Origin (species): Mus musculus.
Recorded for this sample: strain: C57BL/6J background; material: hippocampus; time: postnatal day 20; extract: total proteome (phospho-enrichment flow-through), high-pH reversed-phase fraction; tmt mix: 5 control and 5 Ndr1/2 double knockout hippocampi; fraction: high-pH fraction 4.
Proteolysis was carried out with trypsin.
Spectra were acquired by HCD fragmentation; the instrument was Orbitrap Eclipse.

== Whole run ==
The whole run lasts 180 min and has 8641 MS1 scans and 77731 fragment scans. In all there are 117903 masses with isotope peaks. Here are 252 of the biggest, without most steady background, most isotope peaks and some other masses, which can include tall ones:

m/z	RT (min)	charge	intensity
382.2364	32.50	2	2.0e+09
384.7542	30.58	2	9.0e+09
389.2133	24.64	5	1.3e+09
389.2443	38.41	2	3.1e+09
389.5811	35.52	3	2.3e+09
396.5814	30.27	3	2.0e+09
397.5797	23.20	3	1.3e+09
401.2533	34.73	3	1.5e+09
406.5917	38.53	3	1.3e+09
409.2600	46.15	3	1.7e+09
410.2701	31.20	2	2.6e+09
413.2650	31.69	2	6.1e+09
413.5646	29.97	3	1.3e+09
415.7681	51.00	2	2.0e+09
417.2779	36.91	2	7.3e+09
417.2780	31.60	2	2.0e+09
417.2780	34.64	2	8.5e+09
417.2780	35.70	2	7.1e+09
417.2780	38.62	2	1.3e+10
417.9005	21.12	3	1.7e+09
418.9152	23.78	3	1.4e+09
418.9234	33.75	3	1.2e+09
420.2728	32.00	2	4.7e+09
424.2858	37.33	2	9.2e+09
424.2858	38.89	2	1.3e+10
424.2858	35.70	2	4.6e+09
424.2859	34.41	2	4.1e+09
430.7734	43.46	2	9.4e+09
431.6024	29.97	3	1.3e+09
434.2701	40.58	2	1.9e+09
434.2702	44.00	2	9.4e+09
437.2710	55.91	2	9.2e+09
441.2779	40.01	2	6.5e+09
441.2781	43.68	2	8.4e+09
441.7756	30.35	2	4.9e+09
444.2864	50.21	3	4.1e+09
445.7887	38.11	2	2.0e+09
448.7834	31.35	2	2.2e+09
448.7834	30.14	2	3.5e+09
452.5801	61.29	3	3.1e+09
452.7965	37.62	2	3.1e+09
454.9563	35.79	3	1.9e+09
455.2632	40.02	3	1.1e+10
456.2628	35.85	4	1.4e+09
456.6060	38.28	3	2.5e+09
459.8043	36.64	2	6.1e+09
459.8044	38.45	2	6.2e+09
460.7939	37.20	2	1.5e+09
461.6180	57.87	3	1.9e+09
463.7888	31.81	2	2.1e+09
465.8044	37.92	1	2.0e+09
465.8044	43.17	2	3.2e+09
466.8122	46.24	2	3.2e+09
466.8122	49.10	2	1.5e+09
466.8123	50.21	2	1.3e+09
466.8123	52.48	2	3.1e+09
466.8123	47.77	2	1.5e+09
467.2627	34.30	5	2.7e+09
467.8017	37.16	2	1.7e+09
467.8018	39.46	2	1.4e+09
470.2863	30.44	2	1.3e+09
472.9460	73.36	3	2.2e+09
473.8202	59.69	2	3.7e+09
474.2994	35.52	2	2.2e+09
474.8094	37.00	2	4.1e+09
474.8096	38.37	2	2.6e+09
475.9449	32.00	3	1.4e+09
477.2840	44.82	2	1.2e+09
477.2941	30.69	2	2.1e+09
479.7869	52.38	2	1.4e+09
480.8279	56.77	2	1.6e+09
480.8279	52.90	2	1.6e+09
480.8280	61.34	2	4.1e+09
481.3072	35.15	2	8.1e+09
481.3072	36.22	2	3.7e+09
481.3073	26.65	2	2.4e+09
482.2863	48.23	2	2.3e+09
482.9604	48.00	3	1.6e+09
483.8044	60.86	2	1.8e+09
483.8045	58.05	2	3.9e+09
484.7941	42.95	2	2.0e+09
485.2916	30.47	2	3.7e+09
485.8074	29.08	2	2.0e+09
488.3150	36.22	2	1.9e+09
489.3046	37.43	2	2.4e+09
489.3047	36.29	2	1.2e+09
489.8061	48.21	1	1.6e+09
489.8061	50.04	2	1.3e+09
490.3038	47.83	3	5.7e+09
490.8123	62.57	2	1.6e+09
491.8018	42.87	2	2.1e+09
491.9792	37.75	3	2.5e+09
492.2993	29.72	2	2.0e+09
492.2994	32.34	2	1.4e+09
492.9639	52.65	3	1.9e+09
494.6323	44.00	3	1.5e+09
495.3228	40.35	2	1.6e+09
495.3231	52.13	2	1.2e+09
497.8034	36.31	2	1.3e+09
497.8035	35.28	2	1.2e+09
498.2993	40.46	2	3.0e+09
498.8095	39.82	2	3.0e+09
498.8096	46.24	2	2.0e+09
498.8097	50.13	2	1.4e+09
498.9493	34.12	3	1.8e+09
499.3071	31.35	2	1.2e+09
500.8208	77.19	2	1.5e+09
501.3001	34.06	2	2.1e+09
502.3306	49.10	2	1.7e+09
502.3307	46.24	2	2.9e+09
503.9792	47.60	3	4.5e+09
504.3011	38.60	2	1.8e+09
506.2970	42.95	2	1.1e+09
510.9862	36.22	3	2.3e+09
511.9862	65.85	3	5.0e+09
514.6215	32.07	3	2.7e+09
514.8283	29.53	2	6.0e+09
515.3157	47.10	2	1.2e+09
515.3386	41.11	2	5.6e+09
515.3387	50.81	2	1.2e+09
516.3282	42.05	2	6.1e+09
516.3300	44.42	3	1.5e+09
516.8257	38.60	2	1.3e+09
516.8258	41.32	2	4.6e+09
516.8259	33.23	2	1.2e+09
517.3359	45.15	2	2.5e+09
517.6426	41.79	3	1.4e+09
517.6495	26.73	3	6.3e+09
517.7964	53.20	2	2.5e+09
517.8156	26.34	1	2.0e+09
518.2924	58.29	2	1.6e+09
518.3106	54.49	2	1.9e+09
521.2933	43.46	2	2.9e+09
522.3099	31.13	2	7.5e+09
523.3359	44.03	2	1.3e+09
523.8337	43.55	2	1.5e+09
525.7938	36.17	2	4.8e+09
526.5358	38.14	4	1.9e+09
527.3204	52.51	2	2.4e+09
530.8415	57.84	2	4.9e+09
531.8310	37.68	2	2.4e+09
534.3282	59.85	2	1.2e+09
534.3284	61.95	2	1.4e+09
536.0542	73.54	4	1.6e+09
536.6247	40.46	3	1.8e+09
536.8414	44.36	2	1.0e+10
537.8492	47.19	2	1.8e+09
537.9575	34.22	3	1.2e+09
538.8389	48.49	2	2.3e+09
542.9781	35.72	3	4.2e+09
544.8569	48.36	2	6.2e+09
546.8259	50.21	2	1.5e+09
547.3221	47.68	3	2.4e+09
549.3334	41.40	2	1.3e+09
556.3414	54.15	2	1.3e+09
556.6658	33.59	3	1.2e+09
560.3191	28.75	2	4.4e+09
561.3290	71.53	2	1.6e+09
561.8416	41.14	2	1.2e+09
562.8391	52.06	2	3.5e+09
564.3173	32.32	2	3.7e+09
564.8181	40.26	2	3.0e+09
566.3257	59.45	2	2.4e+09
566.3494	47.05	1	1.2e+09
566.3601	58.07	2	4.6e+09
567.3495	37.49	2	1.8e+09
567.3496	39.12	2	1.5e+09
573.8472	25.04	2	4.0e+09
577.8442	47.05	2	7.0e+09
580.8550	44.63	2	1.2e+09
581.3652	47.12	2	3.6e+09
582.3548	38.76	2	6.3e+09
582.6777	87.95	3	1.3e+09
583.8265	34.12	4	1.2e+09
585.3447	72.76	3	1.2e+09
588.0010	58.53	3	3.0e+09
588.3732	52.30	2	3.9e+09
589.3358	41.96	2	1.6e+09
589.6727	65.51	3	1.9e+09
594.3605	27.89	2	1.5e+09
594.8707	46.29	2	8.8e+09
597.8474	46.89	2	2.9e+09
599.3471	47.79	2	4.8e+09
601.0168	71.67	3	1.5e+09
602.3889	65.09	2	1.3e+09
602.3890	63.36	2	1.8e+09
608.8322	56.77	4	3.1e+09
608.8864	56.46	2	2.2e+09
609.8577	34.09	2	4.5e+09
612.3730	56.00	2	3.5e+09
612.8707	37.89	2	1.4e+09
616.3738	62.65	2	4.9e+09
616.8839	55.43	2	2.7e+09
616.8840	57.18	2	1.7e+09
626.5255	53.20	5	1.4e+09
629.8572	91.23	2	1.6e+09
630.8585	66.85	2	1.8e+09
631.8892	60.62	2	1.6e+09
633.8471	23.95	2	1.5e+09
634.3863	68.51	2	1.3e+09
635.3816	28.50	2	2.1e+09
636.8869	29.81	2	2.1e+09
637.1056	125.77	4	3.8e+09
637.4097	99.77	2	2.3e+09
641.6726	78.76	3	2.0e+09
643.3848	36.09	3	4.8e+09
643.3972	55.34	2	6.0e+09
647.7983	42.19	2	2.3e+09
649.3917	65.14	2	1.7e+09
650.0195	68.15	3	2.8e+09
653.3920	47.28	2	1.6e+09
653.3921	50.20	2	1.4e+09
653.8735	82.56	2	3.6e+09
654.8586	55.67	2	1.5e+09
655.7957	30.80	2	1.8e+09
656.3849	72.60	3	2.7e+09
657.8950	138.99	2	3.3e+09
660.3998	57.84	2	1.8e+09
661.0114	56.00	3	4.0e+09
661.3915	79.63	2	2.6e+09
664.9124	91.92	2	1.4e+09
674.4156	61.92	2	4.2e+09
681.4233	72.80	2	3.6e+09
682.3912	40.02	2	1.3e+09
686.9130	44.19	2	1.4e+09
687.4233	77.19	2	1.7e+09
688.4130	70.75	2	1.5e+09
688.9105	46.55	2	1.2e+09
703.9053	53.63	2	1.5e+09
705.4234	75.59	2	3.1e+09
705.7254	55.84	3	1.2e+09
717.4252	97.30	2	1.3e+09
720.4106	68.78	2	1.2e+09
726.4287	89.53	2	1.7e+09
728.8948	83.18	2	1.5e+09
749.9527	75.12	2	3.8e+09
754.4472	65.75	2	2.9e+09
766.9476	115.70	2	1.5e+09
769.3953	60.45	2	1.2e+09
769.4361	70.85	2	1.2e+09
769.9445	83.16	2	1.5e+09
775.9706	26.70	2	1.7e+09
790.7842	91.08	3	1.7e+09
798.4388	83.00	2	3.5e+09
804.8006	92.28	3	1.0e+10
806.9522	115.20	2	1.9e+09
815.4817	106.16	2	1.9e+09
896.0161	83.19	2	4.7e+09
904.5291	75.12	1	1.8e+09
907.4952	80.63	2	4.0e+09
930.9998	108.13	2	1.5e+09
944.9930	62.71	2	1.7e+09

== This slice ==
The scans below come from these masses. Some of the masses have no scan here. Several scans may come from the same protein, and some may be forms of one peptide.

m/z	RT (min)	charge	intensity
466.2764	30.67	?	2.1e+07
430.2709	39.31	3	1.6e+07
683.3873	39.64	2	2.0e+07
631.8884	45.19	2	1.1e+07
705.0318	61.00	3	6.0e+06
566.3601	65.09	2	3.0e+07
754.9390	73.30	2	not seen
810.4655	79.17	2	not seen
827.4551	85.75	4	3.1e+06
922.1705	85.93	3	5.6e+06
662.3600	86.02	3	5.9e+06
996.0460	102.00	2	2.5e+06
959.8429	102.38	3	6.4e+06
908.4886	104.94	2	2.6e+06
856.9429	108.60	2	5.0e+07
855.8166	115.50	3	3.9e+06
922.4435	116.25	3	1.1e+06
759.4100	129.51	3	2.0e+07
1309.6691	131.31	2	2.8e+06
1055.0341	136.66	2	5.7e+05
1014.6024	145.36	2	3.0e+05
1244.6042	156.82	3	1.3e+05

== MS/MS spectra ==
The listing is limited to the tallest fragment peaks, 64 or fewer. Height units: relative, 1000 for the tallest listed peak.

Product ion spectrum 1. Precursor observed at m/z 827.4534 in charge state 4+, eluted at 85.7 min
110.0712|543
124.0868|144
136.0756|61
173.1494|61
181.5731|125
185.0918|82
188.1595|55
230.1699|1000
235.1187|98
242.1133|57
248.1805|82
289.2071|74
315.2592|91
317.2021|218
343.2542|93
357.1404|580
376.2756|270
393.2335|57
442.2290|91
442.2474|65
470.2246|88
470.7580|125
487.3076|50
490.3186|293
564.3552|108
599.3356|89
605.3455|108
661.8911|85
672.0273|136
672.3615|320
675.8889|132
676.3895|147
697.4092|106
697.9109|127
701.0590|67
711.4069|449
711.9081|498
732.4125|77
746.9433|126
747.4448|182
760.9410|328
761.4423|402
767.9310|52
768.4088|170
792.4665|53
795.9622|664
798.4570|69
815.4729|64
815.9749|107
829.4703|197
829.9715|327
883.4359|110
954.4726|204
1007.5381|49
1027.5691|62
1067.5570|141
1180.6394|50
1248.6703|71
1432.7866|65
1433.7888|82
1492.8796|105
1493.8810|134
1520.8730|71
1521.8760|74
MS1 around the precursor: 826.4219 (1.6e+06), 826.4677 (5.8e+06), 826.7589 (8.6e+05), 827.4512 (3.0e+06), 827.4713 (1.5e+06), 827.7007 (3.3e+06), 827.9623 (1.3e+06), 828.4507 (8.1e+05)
Assignments:
Imm-H 110.0712
Imm-Y 136.0756
whole tag 230.1699
internal PSG 242.1133
a1 289.2071
b1 317.2021
internal PSGD 357.1404
y1 376.2756
internal PSGDI 470.2246
y2 490.3186
b4 599.3356
y3 605.3455
b18+++ 672.0273
b18+++ 13C 672.3615
b11++ 675.8889
b11++ 13C 676.3895
b12++ 711.4069
b12++ 13C 711.9081
b13++ 760.9410
b13++ 13C 761.4423
y4 768.4088
b14++ 829.4703
b14++ 13C 829.9715
y5 883.4359
y6 954.4726
b18++ 1007.5381
y7 1067.5570
y8 1180.6394
a13 1492.8796
a13 13C 1493.8810
b13 1520.8730
b13 13C 1521.8760
Peptide: (+229.16)-SPGQLQRPTGVAVHPSGDIIIADYDNK(+229.16)
Conf.: secure, 99%

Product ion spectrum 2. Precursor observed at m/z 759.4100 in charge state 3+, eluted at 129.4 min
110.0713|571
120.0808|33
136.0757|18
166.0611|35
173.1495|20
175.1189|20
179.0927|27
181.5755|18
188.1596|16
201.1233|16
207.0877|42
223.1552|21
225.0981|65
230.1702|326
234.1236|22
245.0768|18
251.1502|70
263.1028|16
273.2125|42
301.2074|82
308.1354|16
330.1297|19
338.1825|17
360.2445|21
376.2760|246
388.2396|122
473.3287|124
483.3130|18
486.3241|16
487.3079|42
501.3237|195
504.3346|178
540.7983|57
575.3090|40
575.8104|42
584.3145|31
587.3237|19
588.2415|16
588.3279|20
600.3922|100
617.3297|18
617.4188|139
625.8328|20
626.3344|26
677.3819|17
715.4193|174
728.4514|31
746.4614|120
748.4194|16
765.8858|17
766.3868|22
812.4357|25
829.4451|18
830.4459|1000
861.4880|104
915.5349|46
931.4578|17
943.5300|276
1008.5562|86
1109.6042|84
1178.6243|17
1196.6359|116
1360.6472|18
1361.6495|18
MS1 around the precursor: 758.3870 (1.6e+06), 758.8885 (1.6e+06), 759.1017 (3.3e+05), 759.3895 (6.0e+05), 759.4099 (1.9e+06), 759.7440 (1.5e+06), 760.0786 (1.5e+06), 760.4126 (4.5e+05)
Assignments:
Imm-H 110.0713
Imm-F 120.0808
internal SI 201.1233
internal HS-H2O 207.0877
internal IH-CO 223.1552
internal HS 225.0981
whole tag 230.1702
internal DE 245.0768
internal IH 251.1502
internal FD 263.1028
a1 273.2125
b1 301.2074
internal VDD 330.1297
internal IHS 338.1825
a2 360.2445
y1 376.2760
b2 388.2396
a3 473.3287
b3-H2O 483.3130
y2-H2O 486.3241
y2-NH3 487.3079
b3 501.3237
y2 504.3346
b8++ 540.7983
b9-H2O++ 575.3090
b9-H2O++ 13C 575.8104
b9++ 584.3145
b4 600.3922
y3 617.4188
b10-H2O++ 625.8328
b10-H2O++ 13C 626.3344
b5 715.4193
y4-H2O 728.4514
y4 746.4614
b12++ 765.8858
b12++ 13C 766.3868
b6-H2O 812.4357
b6 830.4459
y5 861.4880
a7 915.5349
b7 943.5300
y6 1008.5562
y7 1109.6042
y8-H2O 1178.6243
y8 1196.6359
Peptide: (+229.16)-ASIVDDIHSTFDELQK(+229.16)
Conf.: secure, 99%

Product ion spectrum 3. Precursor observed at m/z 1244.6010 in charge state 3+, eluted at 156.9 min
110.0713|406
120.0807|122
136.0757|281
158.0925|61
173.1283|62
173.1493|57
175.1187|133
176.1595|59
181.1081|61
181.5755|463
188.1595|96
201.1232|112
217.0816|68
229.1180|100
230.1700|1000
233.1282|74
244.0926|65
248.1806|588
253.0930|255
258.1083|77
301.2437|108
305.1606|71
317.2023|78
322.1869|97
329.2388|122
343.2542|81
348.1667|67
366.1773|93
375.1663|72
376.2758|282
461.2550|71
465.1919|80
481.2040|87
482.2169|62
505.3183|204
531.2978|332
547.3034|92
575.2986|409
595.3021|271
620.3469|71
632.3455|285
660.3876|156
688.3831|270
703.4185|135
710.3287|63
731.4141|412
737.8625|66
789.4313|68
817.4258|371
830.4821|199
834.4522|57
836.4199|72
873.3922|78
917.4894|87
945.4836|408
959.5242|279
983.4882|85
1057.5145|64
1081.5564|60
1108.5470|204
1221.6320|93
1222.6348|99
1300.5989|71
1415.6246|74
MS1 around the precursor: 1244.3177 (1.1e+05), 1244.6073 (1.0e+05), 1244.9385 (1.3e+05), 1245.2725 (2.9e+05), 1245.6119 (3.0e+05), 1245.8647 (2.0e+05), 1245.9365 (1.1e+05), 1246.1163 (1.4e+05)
Assignments:
Imm-H 110.0713
Imm-F 120.0807
Imm-Y 136.0757
whole tag 230.1700
b1 317.2023
internal IHD 366.1773
y1 376.2758
b3 461.2550
internal HDLD 481.2040
y2 505.3183
a4 547.3034
b4 575.2986
y3 620.3469
a5 660.3876
b5 688.3831
a6 789.4313
b6 817.4258
y5 836.4199
a7 917.4894
b7 945.4836
y6 983.4882
b8 1108.5470
b9 1221.6320
b9 13C 1222.6348
Peptide: (+229.16)-SGSNIEQYIHDLDTNSFELDLQFSEDEK(+229.16)
Conf.: probable, 90%

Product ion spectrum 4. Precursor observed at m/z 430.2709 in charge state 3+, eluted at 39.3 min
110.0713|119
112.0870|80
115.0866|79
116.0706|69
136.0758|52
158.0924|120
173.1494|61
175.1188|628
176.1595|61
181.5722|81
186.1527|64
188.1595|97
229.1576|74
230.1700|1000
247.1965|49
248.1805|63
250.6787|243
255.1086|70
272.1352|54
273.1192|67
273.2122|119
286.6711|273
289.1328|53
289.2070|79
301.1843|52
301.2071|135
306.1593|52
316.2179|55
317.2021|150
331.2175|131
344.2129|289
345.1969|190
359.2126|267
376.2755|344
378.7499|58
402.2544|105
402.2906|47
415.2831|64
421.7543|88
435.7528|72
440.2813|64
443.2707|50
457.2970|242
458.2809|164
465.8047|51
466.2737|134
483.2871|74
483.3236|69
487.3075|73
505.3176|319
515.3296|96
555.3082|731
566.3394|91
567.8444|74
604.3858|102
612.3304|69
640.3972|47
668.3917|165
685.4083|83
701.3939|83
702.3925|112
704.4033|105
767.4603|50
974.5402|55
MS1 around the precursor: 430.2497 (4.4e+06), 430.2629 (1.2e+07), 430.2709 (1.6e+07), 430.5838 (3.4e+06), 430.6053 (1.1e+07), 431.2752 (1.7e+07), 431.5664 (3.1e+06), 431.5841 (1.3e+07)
Assignments:
Imm-R-NH3 112.0870
b2++ 229.1576
whole tag 230.1700
a1 273.2122
b3++ 286.6711
b1 301.2071
y1 376.2755
b2-NH3 440.2813
y2-H2O 487.3075
y2 505.3176
b3-NH3 555.3082
y3 604.3858
b4-NH3 668.3917
b5-NH3 767.4603
Peptide: (+229.16)-ARDLVEK(+229.16)
Conf.: probable, 90%

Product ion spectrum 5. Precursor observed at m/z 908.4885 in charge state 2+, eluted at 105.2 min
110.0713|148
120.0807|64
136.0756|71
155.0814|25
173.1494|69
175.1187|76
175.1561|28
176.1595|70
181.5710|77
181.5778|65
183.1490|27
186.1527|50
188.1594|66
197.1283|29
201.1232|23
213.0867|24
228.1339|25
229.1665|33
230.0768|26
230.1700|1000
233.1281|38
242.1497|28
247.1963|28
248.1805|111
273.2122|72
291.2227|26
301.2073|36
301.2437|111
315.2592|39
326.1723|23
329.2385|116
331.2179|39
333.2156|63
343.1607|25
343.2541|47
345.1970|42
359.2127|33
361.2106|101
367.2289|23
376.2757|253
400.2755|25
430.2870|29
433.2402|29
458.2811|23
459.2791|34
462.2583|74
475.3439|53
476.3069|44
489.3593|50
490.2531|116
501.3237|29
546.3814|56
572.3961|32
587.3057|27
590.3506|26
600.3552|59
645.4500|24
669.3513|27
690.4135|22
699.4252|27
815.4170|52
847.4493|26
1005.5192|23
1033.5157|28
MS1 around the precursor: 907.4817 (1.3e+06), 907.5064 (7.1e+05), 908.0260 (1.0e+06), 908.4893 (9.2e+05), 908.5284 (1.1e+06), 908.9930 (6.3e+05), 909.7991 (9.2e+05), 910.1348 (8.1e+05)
Assignments:
Imm-F 120.0807
whole tag 230.1700
a1 301.2437
b1 329.2385
y1 376.2757
b2 476.3069
y2 489.3593
y3-CH4SO 572.3961
b3 590.3506
b5 847.4493
a7 1005.5192
b7 1033.5157
Peptide: (+229.16)-VFNQEGEFM(+15.99)LK(+229.16)
Conf.: secure, 99%

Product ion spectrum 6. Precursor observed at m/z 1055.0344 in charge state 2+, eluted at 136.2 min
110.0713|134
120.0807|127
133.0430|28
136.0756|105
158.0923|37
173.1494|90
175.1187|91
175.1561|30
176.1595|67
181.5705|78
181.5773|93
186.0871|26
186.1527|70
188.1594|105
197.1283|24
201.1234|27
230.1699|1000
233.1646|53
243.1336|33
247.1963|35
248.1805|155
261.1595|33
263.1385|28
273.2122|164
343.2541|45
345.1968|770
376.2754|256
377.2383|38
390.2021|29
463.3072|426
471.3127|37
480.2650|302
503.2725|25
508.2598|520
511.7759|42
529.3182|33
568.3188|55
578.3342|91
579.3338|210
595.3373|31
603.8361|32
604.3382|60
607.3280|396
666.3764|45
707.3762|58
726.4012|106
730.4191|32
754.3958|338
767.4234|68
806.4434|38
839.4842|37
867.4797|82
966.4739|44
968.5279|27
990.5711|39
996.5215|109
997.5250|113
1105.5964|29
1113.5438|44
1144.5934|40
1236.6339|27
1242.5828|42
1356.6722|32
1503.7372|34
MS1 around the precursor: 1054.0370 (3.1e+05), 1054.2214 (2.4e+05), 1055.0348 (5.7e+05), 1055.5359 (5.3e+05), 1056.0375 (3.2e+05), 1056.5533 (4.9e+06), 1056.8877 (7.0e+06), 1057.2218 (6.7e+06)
Assignments:
Imm-F 120.0807
Imm-C(cam) 133.0430
Imm-Y 136.0756
whole tag 230.1699
internal FI-CO 233.1646
internal IE 243.1336
internal FI 261.1595
internal YV 263.1385
b1 345.1968
y1 376.2754
internal FIE 390.2021
y2 463.3072
a2 480.2650
b2 508.2598
y3 578.3342
a3 579.3338
b3 607.3280
y4 707.3762
a4 726.4012
b4 754.3958
y5 806.4434
a5 839.4842
b5 867.4797
y6 966.4739
a6 968.5279
b6 996.5215
b6 13C 997.5250
y7 1113.5438
y8 1242.5828
Peptide: (+229.16)-DYVFIEFC(+57.02)VEDSK(+229.16)
Conf.: secure, 99%

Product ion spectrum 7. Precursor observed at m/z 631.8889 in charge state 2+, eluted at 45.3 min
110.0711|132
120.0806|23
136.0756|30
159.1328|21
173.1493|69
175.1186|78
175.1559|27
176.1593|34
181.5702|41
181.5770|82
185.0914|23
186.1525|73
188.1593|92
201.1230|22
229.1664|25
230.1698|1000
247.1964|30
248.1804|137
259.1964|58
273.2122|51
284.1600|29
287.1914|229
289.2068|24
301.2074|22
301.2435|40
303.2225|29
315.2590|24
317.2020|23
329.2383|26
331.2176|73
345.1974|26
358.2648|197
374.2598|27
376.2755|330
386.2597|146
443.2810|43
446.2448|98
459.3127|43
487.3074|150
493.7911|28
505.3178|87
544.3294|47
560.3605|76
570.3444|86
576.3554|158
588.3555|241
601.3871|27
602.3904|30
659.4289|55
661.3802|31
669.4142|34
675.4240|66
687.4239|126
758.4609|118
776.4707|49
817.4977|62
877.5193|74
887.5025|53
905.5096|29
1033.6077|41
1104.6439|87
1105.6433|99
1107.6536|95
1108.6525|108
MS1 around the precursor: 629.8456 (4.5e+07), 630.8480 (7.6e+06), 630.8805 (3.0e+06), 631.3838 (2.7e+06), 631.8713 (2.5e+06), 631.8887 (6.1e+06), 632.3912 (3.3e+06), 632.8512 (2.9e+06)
Assignments:
internal VT 201.1230
whole tag 230.1698
a1 259.1964
b1 287.1914
a2 358.2648
y1 376.2755
b2 386.2597
a3 459.3127
b3 487.3074
y2 505.3178
a4 560.3605
b4-H2O 570.3444
y3 576.3554
b4 588.3555
a5 659.4289
b5-H2O 669.4142
y4 675.4240
b5 687.4239
b6 758.4609
y5 776.4707
y6 877.5193
b7 887.5025
Peptide: (+229.16)-GVTTVAEK(+229.16)
Conf.: secure, 99%

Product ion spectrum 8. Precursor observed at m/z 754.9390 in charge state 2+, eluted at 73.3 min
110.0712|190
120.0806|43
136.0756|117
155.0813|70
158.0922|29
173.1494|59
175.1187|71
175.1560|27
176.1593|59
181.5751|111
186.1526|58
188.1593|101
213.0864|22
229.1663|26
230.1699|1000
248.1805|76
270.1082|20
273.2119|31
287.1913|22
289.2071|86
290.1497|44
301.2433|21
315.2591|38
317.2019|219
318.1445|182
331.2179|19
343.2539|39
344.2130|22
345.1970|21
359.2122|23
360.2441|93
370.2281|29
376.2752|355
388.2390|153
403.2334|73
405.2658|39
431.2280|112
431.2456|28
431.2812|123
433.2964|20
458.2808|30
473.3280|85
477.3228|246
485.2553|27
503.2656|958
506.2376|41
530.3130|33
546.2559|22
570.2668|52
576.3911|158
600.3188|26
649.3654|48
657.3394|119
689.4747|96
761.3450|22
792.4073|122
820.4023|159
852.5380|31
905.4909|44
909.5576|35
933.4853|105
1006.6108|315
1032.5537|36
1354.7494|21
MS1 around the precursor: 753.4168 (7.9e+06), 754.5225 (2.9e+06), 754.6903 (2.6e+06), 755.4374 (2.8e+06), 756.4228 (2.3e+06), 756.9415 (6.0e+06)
Assignments:
Imm-Y 136.0756
internal PG 155.0813
internal DP 213.0864
whole tag 230.1699
internal DPG 270.1082
a1 289.2071
b1 317.2019
internal PGY 318.1445
a2 360.2441
b2-H2O 370.2281
y1 376.2752
b2 388.2390
internal PGYL 431.2280
y2 477.3228
b3-H2O 485.2553
b3 503.2656
y3 576.3911
b4 600.3188
b5 657.3394
y4 689.4747
a6 792.4073
b6 820.4023
y5 852.5380
a7 905.4909
y6 909.5576
b7 933.4853
y7 1006.6108
b8 1032.5537
Peptide: (+229.16)-SADPGYLVTK(+229.16)
Conf.: secure, 99%

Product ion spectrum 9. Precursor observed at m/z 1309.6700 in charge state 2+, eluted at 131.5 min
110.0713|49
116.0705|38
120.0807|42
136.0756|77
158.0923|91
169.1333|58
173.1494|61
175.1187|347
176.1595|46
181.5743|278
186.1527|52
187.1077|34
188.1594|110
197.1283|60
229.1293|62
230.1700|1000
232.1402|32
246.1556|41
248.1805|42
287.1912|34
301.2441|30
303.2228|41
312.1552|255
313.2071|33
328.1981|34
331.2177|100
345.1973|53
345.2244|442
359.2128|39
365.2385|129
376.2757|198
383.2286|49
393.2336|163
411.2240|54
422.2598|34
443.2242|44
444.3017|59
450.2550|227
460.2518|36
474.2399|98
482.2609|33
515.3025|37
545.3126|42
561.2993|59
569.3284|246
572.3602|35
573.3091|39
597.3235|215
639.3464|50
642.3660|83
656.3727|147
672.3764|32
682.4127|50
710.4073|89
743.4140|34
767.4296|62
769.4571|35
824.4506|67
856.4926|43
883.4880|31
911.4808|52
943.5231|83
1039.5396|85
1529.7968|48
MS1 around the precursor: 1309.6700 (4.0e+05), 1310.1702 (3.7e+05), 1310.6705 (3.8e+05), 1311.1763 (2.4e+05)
Assignments:
Imm-F 120.0807
Imm-Y 136.0756
y1-NH3 158.0923
internal PV-CO 169.1333
y1 175.1187
internal PV 197.1283
y2-NH3 229.1293
whole tag 230.1700
y2 246.1556
internal PVD 312.1552
y3-NH3 328.1981
y3 345.2244
a1 365.2385
b1 393.2336
internal PVDV 411.2240
a2 422.2598
y4-NH3 443.2242
b2 450.2550
y4 460.2518
internal PVDVA 482.2609
a3 569.3284
b3 597.3235
y6-NH3 639.3464
y6 656.3727
a4 682.4127
b4 710.4073
b5 767.4296
y7 769.4571
b6 824.4506
y8 856.4926
a7 883.4880
b7 911.4808
y9 943.5231
b8 1039.5396
Peptide: (+229.16)-YGFLGGSQYSGSLESSIPVDVAR
Conf.: secure, 99%

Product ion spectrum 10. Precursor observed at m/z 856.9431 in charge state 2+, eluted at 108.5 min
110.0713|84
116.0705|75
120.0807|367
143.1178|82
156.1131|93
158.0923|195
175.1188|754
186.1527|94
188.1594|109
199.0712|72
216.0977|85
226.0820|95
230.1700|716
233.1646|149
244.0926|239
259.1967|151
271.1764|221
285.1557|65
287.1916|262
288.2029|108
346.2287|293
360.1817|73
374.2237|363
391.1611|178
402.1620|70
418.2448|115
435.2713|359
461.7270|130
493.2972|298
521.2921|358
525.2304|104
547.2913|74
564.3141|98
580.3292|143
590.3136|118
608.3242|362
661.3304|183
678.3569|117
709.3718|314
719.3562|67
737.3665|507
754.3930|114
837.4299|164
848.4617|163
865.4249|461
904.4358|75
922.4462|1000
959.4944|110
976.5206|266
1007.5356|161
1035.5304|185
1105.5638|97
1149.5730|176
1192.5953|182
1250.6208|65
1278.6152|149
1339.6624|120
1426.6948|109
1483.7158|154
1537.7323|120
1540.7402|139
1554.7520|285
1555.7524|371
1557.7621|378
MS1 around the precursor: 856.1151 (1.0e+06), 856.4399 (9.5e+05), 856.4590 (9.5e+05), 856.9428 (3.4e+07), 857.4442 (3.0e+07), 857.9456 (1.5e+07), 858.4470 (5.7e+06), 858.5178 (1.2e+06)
Assignments:
Imm-F 120.0807
y1-NH3 158.0923
y1 175.1188
internal NE-CO 216.0977
internal NE-H2O 226.0820
whole tag 230.1700
internal NE 244.0926
a1 259.1967
y2-NH3 271.1764
internal GIN 285.1557
b1 287.1916
y2 288.2029
a2 346.2287
b2 374.2237
internal NEF 391.1611
internal SEQG 402.1620
y3-NH3 418.2448
y3 435.2713
a3 493.2972
b3 521.2921
y4-NH3 547.2913
y4 564.3141
a4 580.3292
b4-H2O 590.3136
b4 608.3242
y5-NH3 661.3304
y5 678.3569
a5 709.3718
b5-H2O 719.3562
b5 737.3665
a6 837.4299
y7 848.4617
b6 865.4249
b7-H2O 904.4358
b7 922.4462
y8-NH3 959.4944
y8 976.5206
a8 1007.5356
b8 1035.5304
y9 1105.5638
b9 1149.5730
y10 1192.5953
a10 1250.6208
b10 1278.6152
y11 1339.6624
y12 1426.6948
Peptide: (+229.16)-GSFSEQGINEFLR
Conf.: secure, 99%

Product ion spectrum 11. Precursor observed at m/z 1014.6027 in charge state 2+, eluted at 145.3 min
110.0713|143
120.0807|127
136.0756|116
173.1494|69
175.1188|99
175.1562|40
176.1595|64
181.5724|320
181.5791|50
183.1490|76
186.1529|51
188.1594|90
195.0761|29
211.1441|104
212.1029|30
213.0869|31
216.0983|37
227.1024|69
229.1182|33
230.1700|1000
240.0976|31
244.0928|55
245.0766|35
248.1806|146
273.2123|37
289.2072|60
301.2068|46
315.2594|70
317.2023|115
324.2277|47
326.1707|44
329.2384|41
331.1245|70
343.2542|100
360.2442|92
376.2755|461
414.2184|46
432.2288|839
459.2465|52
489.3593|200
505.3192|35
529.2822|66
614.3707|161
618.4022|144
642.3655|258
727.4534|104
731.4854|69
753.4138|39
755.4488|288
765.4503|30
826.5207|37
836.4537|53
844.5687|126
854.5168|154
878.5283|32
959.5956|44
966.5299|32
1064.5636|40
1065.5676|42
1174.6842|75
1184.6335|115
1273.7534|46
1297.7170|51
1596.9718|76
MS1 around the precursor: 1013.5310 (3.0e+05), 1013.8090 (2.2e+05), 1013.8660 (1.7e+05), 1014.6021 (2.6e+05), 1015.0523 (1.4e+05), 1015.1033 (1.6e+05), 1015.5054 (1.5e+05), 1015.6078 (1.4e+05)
Assignments:
internal PL-CO 183.1490
internal PL 211.1441
internal DP 213.0869
internal SQ 216.0983
internal DL 229.1182
whole tag 230.1700
internal QD 244.0928
a1 289.2072
b1 317.2023
internal PLL 324.2277
internal DPL 326.1707
internal SQD 331.1245
y1 376.2755
b2-H2O 414.2184
b2 432.2288
y2 489.3593
b3 529.2822
a4 614.3707
y3 618.4022
b4 642.3655
a5 727.4534
y4 731.4854
b5 755.4488
a6 826.5207
y5 844.5687
b6 854.5168
y6 959.5956
y8 1174.6842
b9 1184.6335
y9 1273.7534
b10 1297.7170
y12 1596.9718
Peptide: (+229.16)-SDPLLVSQDLLEIK(+229.16)
Conf.: secure, 99%

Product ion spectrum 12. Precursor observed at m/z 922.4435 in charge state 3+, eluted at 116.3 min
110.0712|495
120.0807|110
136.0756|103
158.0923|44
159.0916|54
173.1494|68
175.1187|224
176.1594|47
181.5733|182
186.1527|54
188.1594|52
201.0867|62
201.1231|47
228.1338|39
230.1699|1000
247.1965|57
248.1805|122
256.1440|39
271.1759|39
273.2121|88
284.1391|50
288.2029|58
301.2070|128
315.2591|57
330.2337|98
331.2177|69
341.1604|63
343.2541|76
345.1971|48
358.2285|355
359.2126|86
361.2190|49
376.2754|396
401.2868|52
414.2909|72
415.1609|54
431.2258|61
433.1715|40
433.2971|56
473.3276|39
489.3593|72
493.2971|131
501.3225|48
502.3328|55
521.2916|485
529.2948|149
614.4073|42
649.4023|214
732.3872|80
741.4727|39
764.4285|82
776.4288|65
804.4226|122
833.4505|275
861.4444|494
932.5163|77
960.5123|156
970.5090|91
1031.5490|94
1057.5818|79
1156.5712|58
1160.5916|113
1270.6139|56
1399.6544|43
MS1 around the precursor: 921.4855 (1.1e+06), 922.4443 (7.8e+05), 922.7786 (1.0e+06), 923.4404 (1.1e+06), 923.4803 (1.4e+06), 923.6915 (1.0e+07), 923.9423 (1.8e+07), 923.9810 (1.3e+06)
Assignments: no assignments
Peptide: no reliable match

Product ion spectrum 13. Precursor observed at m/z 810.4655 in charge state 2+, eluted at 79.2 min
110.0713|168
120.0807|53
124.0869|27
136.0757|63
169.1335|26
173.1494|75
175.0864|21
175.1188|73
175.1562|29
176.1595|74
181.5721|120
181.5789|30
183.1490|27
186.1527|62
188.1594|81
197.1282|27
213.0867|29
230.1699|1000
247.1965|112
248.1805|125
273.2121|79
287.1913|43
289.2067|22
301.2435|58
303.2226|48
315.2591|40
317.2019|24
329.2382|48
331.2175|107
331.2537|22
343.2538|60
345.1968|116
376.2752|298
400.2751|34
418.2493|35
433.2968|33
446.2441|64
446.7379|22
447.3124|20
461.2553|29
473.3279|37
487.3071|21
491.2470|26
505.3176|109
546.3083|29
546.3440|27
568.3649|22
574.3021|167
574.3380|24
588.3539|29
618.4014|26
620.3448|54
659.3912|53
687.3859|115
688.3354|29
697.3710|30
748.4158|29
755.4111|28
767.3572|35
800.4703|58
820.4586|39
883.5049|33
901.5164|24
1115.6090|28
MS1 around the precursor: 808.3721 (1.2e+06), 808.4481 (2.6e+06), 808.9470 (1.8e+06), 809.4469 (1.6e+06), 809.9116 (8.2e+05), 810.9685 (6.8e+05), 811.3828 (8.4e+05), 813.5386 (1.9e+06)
Assignments:
whole tag 230.1699
a1 317.2019
b1 345.1968
y1 376.2752
a2 418.2493
b2 446.2441
y2-H2O 487.3071
y2 505.3176
a3 546.3083
b3 574.3021
y3 620.3448
a4 659.3912
b4 687.3859
b5 800.4703
y5 820.4586
b6-H2O 883.5049
b6 901.5164
b8 1115.6090
Peptide: (+229.16)-DTQLITVDEK(+229.16)
Conf.: secure, 99%

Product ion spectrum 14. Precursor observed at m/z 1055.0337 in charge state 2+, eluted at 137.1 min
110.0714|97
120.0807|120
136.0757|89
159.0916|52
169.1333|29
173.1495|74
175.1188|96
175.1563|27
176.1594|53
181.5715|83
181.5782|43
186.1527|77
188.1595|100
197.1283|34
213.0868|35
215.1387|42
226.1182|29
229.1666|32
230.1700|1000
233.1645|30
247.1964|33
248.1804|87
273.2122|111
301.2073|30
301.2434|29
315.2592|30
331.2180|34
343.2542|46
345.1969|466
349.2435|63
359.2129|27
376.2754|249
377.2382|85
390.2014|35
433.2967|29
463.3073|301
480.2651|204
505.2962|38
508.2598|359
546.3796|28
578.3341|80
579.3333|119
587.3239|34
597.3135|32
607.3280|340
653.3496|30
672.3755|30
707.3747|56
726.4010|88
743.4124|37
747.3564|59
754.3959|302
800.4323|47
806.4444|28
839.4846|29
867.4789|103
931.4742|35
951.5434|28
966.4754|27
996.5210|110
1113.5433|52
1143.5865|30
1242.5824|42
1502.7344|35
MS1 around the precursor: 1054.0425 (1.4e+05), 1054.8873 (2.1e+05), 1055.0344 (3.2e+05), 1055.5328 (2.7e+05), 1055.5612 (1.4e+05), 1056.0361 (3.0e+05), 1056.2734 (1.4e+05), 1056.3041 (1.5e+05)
The same precursor as scan 6. Recurring here: scan 6's y1, y2, y3, y4, y5, y6, y7 and y8.
Assignments:
Imm-F 120.0807
Imm-Y 136.0757
whole tag 230.1700
b1 345.1969
y1 376.2754
internal FIE 390.2014
y2 463.3073
a2 480.2651
b2 508.2598
y3 578.3341
a3 579.3333
b3 607.3280
y4 707.3747
a4 726.4010
b4 754.3959
y5 806.4444
a5 839.4846
b5 867.4789
y6 966.4754
b6 996.5210
y7 1113.5433
b7 1143.5865
y8 1242.5824
y10 1502.7344
Peptide: (+229.16)-DYVFIEFC(+57.02)VEDSK(+229.16)
Conf.: secure, 99%

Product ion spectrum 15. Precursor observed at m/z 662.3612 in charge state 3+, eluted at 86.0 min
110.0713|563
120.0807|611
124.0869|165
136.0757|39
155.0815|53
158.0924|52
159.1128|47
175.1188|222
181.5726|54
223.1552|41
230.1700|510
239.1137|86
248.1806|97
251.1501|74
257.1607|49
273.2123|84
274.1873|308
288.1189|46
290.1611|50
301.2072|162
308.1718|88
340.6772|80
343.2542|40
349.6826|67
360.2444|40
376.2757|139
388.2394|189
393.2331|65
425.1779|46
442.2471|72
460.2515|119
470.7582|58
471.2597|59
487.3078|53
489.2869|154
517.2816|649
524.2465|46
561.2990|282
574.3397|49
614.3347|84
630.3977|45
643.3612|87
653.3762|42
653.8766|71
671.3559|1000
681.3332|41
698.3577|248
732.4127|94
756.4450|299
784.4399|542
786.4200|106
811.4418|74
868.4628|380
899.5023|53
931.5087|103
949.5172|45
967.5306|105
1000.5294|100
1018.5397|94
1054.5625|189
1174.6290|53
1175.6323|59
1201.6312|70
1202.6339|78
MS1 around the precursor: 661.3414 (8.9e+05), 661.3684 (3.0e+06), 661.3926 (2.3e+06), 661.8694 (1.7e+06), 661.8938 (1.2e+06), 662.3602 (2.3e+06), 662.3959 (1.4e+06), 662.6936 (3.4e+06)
Assignments:
Imm-H 110.0713
Imm-F 120.0807
internal PG 155.0815
y1-NH3 158.0924
y1 175.1188
internal LH-CO 223.1552
whole tag 230.1700
internal HT 239.1137
internal LH 251.1501
y2-NH3 257.1607
a1 273.2123
y2 274.1873
internal TGE 288.1189
b1 301.2072
internal GLH 308.1718
y6-H2O++ 340.6772
y6++ 349.6826
a2 360.2444
b2 388.2394
internal HTGE 425.1779
y4 460.2515
a3 489.2869
b3 517.2816
y5 561.2990
b4 614.3347
a5 643.3612
b5 671.3559
y6-NH3 681.3332
y6 698.3577
a6 756.4450
b6 784.4399
y7 811.4418
y8 868.4628
b7 931.5087
y9-H2O 949.5172
y9 967.5306
b8-H2O 1000.5294
b8 1018.5397
y10 1054.5625
b10 1174.6290
b10 13C 1175.6323
y11 1201.6312
y11 13C 1202.6339
Peptide: (+229.16)-ASEPGLFSVGLHTGEVR
Conf.: secure, 99%

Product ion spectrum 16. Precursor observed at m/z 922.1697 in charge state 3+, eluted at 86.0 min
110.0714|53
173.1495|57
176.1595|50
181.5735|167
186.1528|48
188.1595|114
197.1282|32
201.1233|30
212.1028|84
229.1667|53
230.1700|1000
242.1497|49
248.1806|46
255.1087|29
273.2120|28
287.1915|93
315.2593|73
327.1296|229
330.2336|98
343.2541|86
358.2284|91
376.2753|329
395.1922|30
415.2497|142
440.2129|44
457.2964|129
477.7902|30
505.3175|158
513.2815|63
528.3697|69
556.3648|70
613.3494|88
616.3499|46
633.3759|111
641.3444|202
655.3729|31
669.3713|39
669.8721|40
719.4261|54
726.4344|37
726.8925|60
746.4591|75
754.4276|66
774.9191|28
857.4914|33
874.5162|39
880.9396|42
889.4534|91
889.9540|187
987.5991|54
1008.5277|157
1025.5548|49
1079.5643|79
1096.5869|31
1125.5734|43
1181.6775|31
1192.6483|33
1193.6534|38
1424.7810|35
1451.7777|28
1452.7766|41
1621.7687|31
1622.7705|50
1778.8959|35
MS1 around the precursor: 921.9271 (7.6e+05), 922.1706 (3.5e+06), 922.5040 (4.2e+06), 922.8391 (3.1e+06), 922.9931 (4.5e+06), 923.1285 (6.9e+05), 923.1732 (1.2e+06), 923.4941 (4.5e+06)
Assignments:
whole tag 230.1700
b1 287.1915
internal PND 327.1296
a2 330.2336
b2 358.2284
y1 376.2753
b3 415.2497
internal PNDI 440.2129
y2 505.3175
b8++ 513.2815
a5 613.3494
y3-NH3 616.3499
y3 633.3759
b5 641.3444
b11++ 669.3713
b11++ 13C 669.8721
a6 726.4344
y4 746.4591
b6 754.4276
b13++ 774.9191
y5-NH3 857.4914
y5 874.5162
b15-NH3++ 880.9396
b15++ 889.4534
b15++ 13C 889.9540
y6 987.5991
b8-NH3 1008.5277
b8 1025.5548
b9-NH3 1079.5643
b9 1096.5869
b10-NH3 1192.6483
b10-NH3 13C 1193.6534
b12 1451.7777
b12 13C 1452.7766
Peptide: (+229.16)-GAGPEIRDAIQNPNDIQLQEK(+229.16)
Conf.: secure, 99%

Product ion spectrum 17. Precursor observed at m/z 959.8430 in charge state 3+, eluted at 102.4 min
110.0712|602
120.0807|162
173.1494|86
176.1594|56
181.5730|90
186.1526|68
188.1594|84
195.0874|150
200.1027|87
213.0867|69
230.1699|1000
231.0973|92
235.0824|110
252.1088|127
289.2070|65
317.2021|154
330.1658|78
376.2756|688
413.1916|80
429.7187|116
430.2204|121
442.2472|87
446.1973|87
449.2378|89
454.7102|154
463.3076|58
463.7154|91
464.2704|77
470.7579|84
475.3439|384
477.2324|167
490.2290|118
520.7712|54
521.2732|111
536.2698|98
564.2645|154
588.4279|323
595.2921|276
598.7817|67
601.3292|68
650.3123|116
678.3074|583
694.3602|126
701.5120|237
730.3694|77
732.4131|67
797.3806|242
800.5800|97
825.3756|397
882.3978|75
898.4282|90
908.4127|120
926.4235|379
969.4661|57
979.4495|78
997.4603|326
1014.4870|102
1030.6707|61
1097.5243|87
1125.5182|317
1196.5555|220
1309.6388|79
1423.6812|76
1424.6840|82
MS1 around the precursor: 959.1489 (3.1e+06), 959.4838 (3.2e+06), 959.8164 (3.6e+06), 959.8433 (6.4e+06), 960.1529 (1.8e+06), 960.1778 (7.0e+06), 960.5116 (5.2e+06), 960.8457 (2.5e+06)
Assignments:
Imm-H 110.0712
Imm-F 120.0807
internal HG 195.0874
internal AQ 200.1027
internal TE-H2O 213.0867
whole tag 230.1699
internal TE 231.0973
internal NH 252.1088
a1 289.2070
b1 317.2021
internal TEV 330.1658
y1 376.2756
a2 449.2378
y2 475.3439
b2 477.2324
a3 536.2698
b3 564.2645
y3 588.4279
a4 650.3123
b4 678.3074
y4 701.5120
a5 797.3806
y5 800.5800
b5 825.3756
a6 898.4282
b6-H2O 908.4127
b6 926.4235
a7 969.4661
b7-H2O 979.4495
b7 997.4603
y7 1030.6707
a8 1097.5243
b8 1125.5182
b9 1196.5555
b10 1309.6388
b11 1423.6812
b11 13C 1424.6840
Peptide: (+229.16)-SC(+57.02)SNFTAQALNHGTETEVLLVK(+229.16)
Conf.: secure, 99%

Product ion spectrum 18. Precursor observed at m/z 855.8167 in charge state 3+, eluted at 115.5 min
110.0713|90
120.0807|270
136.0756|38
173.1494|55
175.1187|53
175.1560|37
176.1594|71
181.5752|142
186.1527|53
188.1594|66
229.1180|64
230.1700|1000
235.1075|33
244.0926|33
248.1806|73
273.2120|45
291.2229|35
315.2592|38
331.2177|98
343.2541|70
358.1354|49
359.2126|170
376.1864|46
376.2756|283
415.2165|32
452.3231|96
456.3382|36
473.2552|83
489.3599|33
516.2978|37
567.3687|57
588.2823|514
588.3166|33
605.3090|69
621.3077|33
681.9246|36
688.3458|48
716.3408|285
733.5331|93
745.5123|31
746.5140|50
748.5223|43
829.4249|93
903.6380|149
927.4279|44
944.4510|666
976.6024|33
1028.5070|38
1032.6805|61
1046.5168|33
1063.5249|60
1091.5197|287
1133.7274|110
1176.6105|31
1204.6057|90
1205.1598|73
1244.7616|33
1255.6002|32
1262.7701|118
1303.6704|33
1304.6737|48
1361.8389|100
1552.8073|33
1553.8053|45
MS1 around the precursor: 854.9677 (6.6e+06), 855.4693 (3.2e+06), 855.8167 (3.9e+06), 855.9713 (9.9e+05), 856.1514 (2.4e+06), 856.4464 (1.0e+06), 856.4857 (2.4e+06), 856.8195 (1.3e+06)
Assignments:
Imm-F 120.0807
internal LD 229.1180
whole tag 230.1700
internal DQ 244.0926
a1 331.2177
internal NDQ 358.1354
b1 359.2126
internal LDF 376.1864
y1 376.2756
y4++ 452.3231
b2 473.2552
y6++ 567.3687
b3 588.2823
a4 688.3458
b4 716.3408
y2 733.5331
b5 829.4249
y4 903.6380
b6-NH3 927.4279
b6 944.4510
y5 1032.6805
a7 1063.5249
b7 1091.5197
y6 1133.7274
a8 1176.6105
b8 1204.6057
y7-H2O 1244.7616
y7 1262.7701
b9 1303.6704
b9 13C 1304.6737
y8 1361.8389
Peptide: (+229.16)-ENDQLDFIVETEGLK(+229.16)K(+229.16)
Conf.: secure, 99%

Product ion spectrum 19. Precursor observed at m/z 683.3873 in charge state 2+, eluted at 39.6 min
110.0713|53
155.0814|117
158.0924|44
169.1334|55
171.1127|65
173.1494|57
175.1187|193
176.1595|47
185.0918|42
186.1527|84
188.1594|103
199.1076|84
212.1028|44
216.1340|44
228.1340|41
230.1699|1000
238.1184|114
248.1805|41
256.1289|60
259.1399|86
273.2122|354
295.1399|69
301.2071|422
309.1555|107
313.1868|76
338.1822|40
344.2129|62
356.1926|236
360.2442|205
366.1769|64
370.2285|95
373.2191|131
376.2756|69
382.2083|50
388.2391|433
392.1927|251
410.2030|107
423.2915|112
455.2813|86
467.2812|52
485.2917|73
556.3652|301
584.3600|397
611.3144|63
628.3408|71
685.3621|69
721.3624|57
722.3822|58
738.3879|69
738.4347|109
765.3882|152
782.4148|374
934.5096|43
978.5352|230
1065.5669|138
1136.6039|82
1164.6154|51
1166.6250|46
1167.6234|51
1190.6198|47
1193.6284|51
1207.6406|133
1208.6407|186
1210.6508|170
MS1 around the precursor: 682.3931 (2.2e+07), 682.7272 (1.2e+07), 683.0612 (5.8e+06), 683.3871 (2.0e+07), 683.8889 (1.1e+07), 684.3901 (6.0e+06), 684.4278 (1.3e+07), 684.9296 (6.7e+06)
Assignments:
internal PG 155.0814
y1-NH3 158.0924
internal TP-CO 171.1127
y1 175.1187
internal SP 185.0918
internal TP 199.1076
internal GPG 212.1028
whole tag 230.1699
internal PGT-H2O 238.1184
internal PGT 256.1289
y2-NH3 259.1399
a1 273.2122
b1 301.2071
internal PGPG 309.1555
y3-NH3 356.1926
a2 360.2442
b2-H2O 370.2285
y3 373.2191
b2 388.2391
internal PGPGT 410.2030
b3-H2O 467.2812
b3 485.2917
a4 556.3652
b4 584.3600
y6-NH3 611.3144
y6 628.3408
y7 685.3621
b6 738.4347
y8-NH3 765.3882
y8 782.4148
y10 978.5352
y11 1065.5669
Peptide: (+229.16)-ASPVPGPGTPTR
Conf.: secure, 99%

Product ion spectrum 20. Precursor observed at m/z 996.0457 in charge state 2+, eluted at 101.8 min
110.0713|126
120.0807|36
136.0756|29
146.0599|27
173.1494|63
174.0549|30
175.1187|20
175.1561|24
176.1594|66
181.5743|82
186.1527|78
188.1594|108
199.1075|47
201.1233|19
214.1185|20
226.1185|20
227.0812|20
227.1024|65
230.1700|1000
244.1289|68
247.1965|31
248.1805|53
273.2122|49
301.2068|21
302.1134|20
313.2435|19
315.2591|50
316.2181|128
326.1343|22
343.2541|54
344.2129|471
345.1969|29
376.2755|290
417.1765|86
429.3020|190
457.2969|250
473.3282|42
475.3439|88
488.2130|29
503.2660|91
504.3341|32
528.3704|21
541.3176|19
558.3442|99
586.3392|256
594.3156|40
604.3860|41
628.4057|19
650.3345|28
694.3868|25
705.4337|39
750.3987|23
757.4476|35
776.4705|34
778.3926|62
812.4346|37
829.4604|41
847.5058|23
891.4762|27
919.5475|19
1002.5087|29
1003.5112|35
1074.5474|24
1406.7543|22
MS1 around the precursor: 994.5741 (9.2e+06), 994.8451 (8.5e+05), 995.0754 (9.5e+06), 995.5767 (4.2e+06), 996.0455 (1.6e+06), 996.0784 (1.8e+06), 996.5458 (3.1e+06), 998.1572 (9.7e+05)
Assignments:
internal EP-CO 199.1075
internal AAA 214.1185
internal AAT-H2O 226.1185
internal EP 227.1024
whole tag 230.1700
internal AAT 244.1289
a1 316.2181
b1 344.2129
y1 376.2755
internal PEW(+3.99) 417.1765
a2 429.3020
b2 457.2969
y2 475.3439
internal PEW(+3.99)A 488.2130
a3 558.3442
b3 586.3392
y3 604.3860
y4 705.4337
y5 776.4705
b5 812.4346
y6 847.5058
b6 1002.5087
b6 13C 1003.5112
Peptide: (+229.16)-NLEPEW(+3.99)AAAATEVK(+229.16)
Conf.: probable, 90%

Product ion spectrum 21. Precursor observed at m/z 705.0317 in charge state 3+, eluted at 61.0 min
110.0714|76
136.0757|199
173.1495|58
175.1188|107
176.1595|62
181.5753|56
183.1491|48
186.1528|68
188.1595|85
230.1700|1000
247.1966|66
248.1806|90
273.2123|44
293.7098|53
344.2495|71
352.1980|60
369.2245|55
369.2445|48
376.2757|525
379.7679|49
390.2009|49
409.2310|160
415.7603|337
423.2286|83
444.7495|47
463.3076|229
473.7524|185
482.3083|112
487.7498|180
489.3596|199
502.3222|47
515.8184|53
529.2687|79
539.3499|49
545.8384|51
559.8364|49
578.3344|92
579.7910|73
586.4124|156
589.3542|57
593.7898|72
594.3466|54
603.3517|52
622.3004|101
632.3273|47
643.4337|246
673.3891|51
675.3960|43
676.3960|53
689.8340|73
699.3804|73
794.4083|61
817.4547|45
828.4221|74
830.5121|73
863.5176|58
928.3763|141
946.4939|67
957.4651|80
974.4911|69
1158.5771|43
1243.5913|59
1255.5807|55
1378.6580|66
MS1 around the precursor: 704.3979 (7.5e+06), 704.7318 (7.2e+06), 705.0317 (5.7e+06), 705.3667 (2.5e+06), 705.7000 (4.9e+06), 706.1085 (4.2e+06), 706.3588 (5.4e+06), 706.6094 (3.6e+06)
Assignments:
Imm-Y 136.0757
whole tag 230.1700
y3++ 293.7098
y1 376.2757
b5++ 423.2286
b6++ 487.7498
y2 489.3596
b3-NH3 539.3499
y3 586.4124
y4 643.4337
b4-NH3 699.3804
b5-NH3 828.4221
y6 863.5176
a6 946.4939
b6-NH3 957.4651
b6 974.4911
b9-CH4SO 1243.5913
Peptide: (+229.16)-RLGC(+57.02)EEM(+15.99)EGYGPLK(+229.16)
Conf.: secure, 99%

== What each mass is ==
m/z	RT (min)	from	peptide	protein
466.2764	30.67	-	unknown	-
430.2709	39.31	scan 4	(+229.16)-ARDLVEK(+229.16)	Pdpk1
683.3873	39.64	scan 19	(+229.16)-ASPVPGPGTPTR	Tbc1d10b
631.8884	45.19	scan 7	(+229.16)-GVTTVAEK(+229.16)	Snca
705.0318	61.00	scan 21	(+229.16)-RLGC(+57.02)EEM(+15.99)EGYGPLK(+229.16)	Pdpk1
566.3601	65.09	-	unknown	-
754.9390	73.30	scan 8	(+229.16)-SADPGYLVTK(+229.16)	Pcdhga4
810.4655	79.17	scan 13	(+229.16)-DTQLITVDEK(+229.16)	Ndufs4
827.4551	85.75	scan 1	(+229.16)-SPGQLQRPTGVAVHPSGDIIIADYDNK(+229.16)	Trim2
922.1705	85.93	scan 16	(+229.16)-GAGPEIRDAIQNPNDIQLQEK(+229.16)	Cyria
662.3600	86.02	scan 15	(+229.16)-ASEPGLFSVGLHTGEVR	Pcdhga4
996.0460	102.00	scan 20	(+229.16)-NLEPEW(+3.99)AAAATEVK(+229.16)	Pdia6
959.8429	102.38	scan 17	(+229.16)-SC(+57.02)SNFTAQALNHGTETEVLLVK(+229.16)	Trim2
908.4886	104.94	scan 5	(+229.16)-VFNQEGEFM(+15.99)LK(+229.16)	Trim2
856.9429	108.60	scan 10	(+229.16)-GSFSEQGINEFLR	Pdia6
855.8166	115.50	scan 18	(+229.16)-ENDQLDFIVETEGLK(+229.16)K(+229.16)	Trim2
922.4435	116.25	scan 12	unknown	-
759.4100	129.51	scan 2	(+229.16)-ASIVDDIHSTFDELQK(+229.16)	Trim2
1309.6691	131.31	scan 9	(+229.16)-YGFLGGSQYSGSLESSIPVDVAR	Tbc1d10b
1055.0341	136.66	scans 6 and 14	(+229.16)-DYVFIEFC(+57.02)VEDSK(+229.16)	Ptges3
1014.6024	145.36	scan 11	(+229.16)-SDPLLVSQDLLEIK(+229.16)	Pcdhga4
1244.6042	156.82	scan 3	(+229.16)-SGSNIEQYIHDLDTNSFELDLQFSEDEK(+229.16)	Pdpk1

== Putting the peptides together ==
- Scans 1, 2, 5, 17 and 18: 5 peptides of Tripartite motif-containing protein 2 (Trim2, Q9ESN6). These scans cover residues 198-213, 253-274, 295-310, 529-555 and 648-658 of its 744 residues.
- Scans 3, 4 and 21: 3 peptides of 3-phosphoinositide-dependent protein kinase 1 (Pdpk1, Q9Z2A0). These scans cover residues 312-318, 327-340 and 411-438 of its 559 residues.
- Scans 8, 11 and 15: 3 peptides of Protocadherin gamma-A4 (Pcdhga4, Q91XY4). These scans cover residues 580-589, 610-626 and 787-800 of its 930 residues.
- Scans 9 and 19: 2 peptides of TBC1 domain family member 10B (Tbc1d10b, Q8BHL3). These scans cover residues 128-139 and 293-315 of its 798 residues.
- Scans 10 and 20: 2 peptides of Protein disulfide-isomerase A6 (Pdia6, Q922R8). These scans cover residues 195-208 and 374-386 of its 440 residues.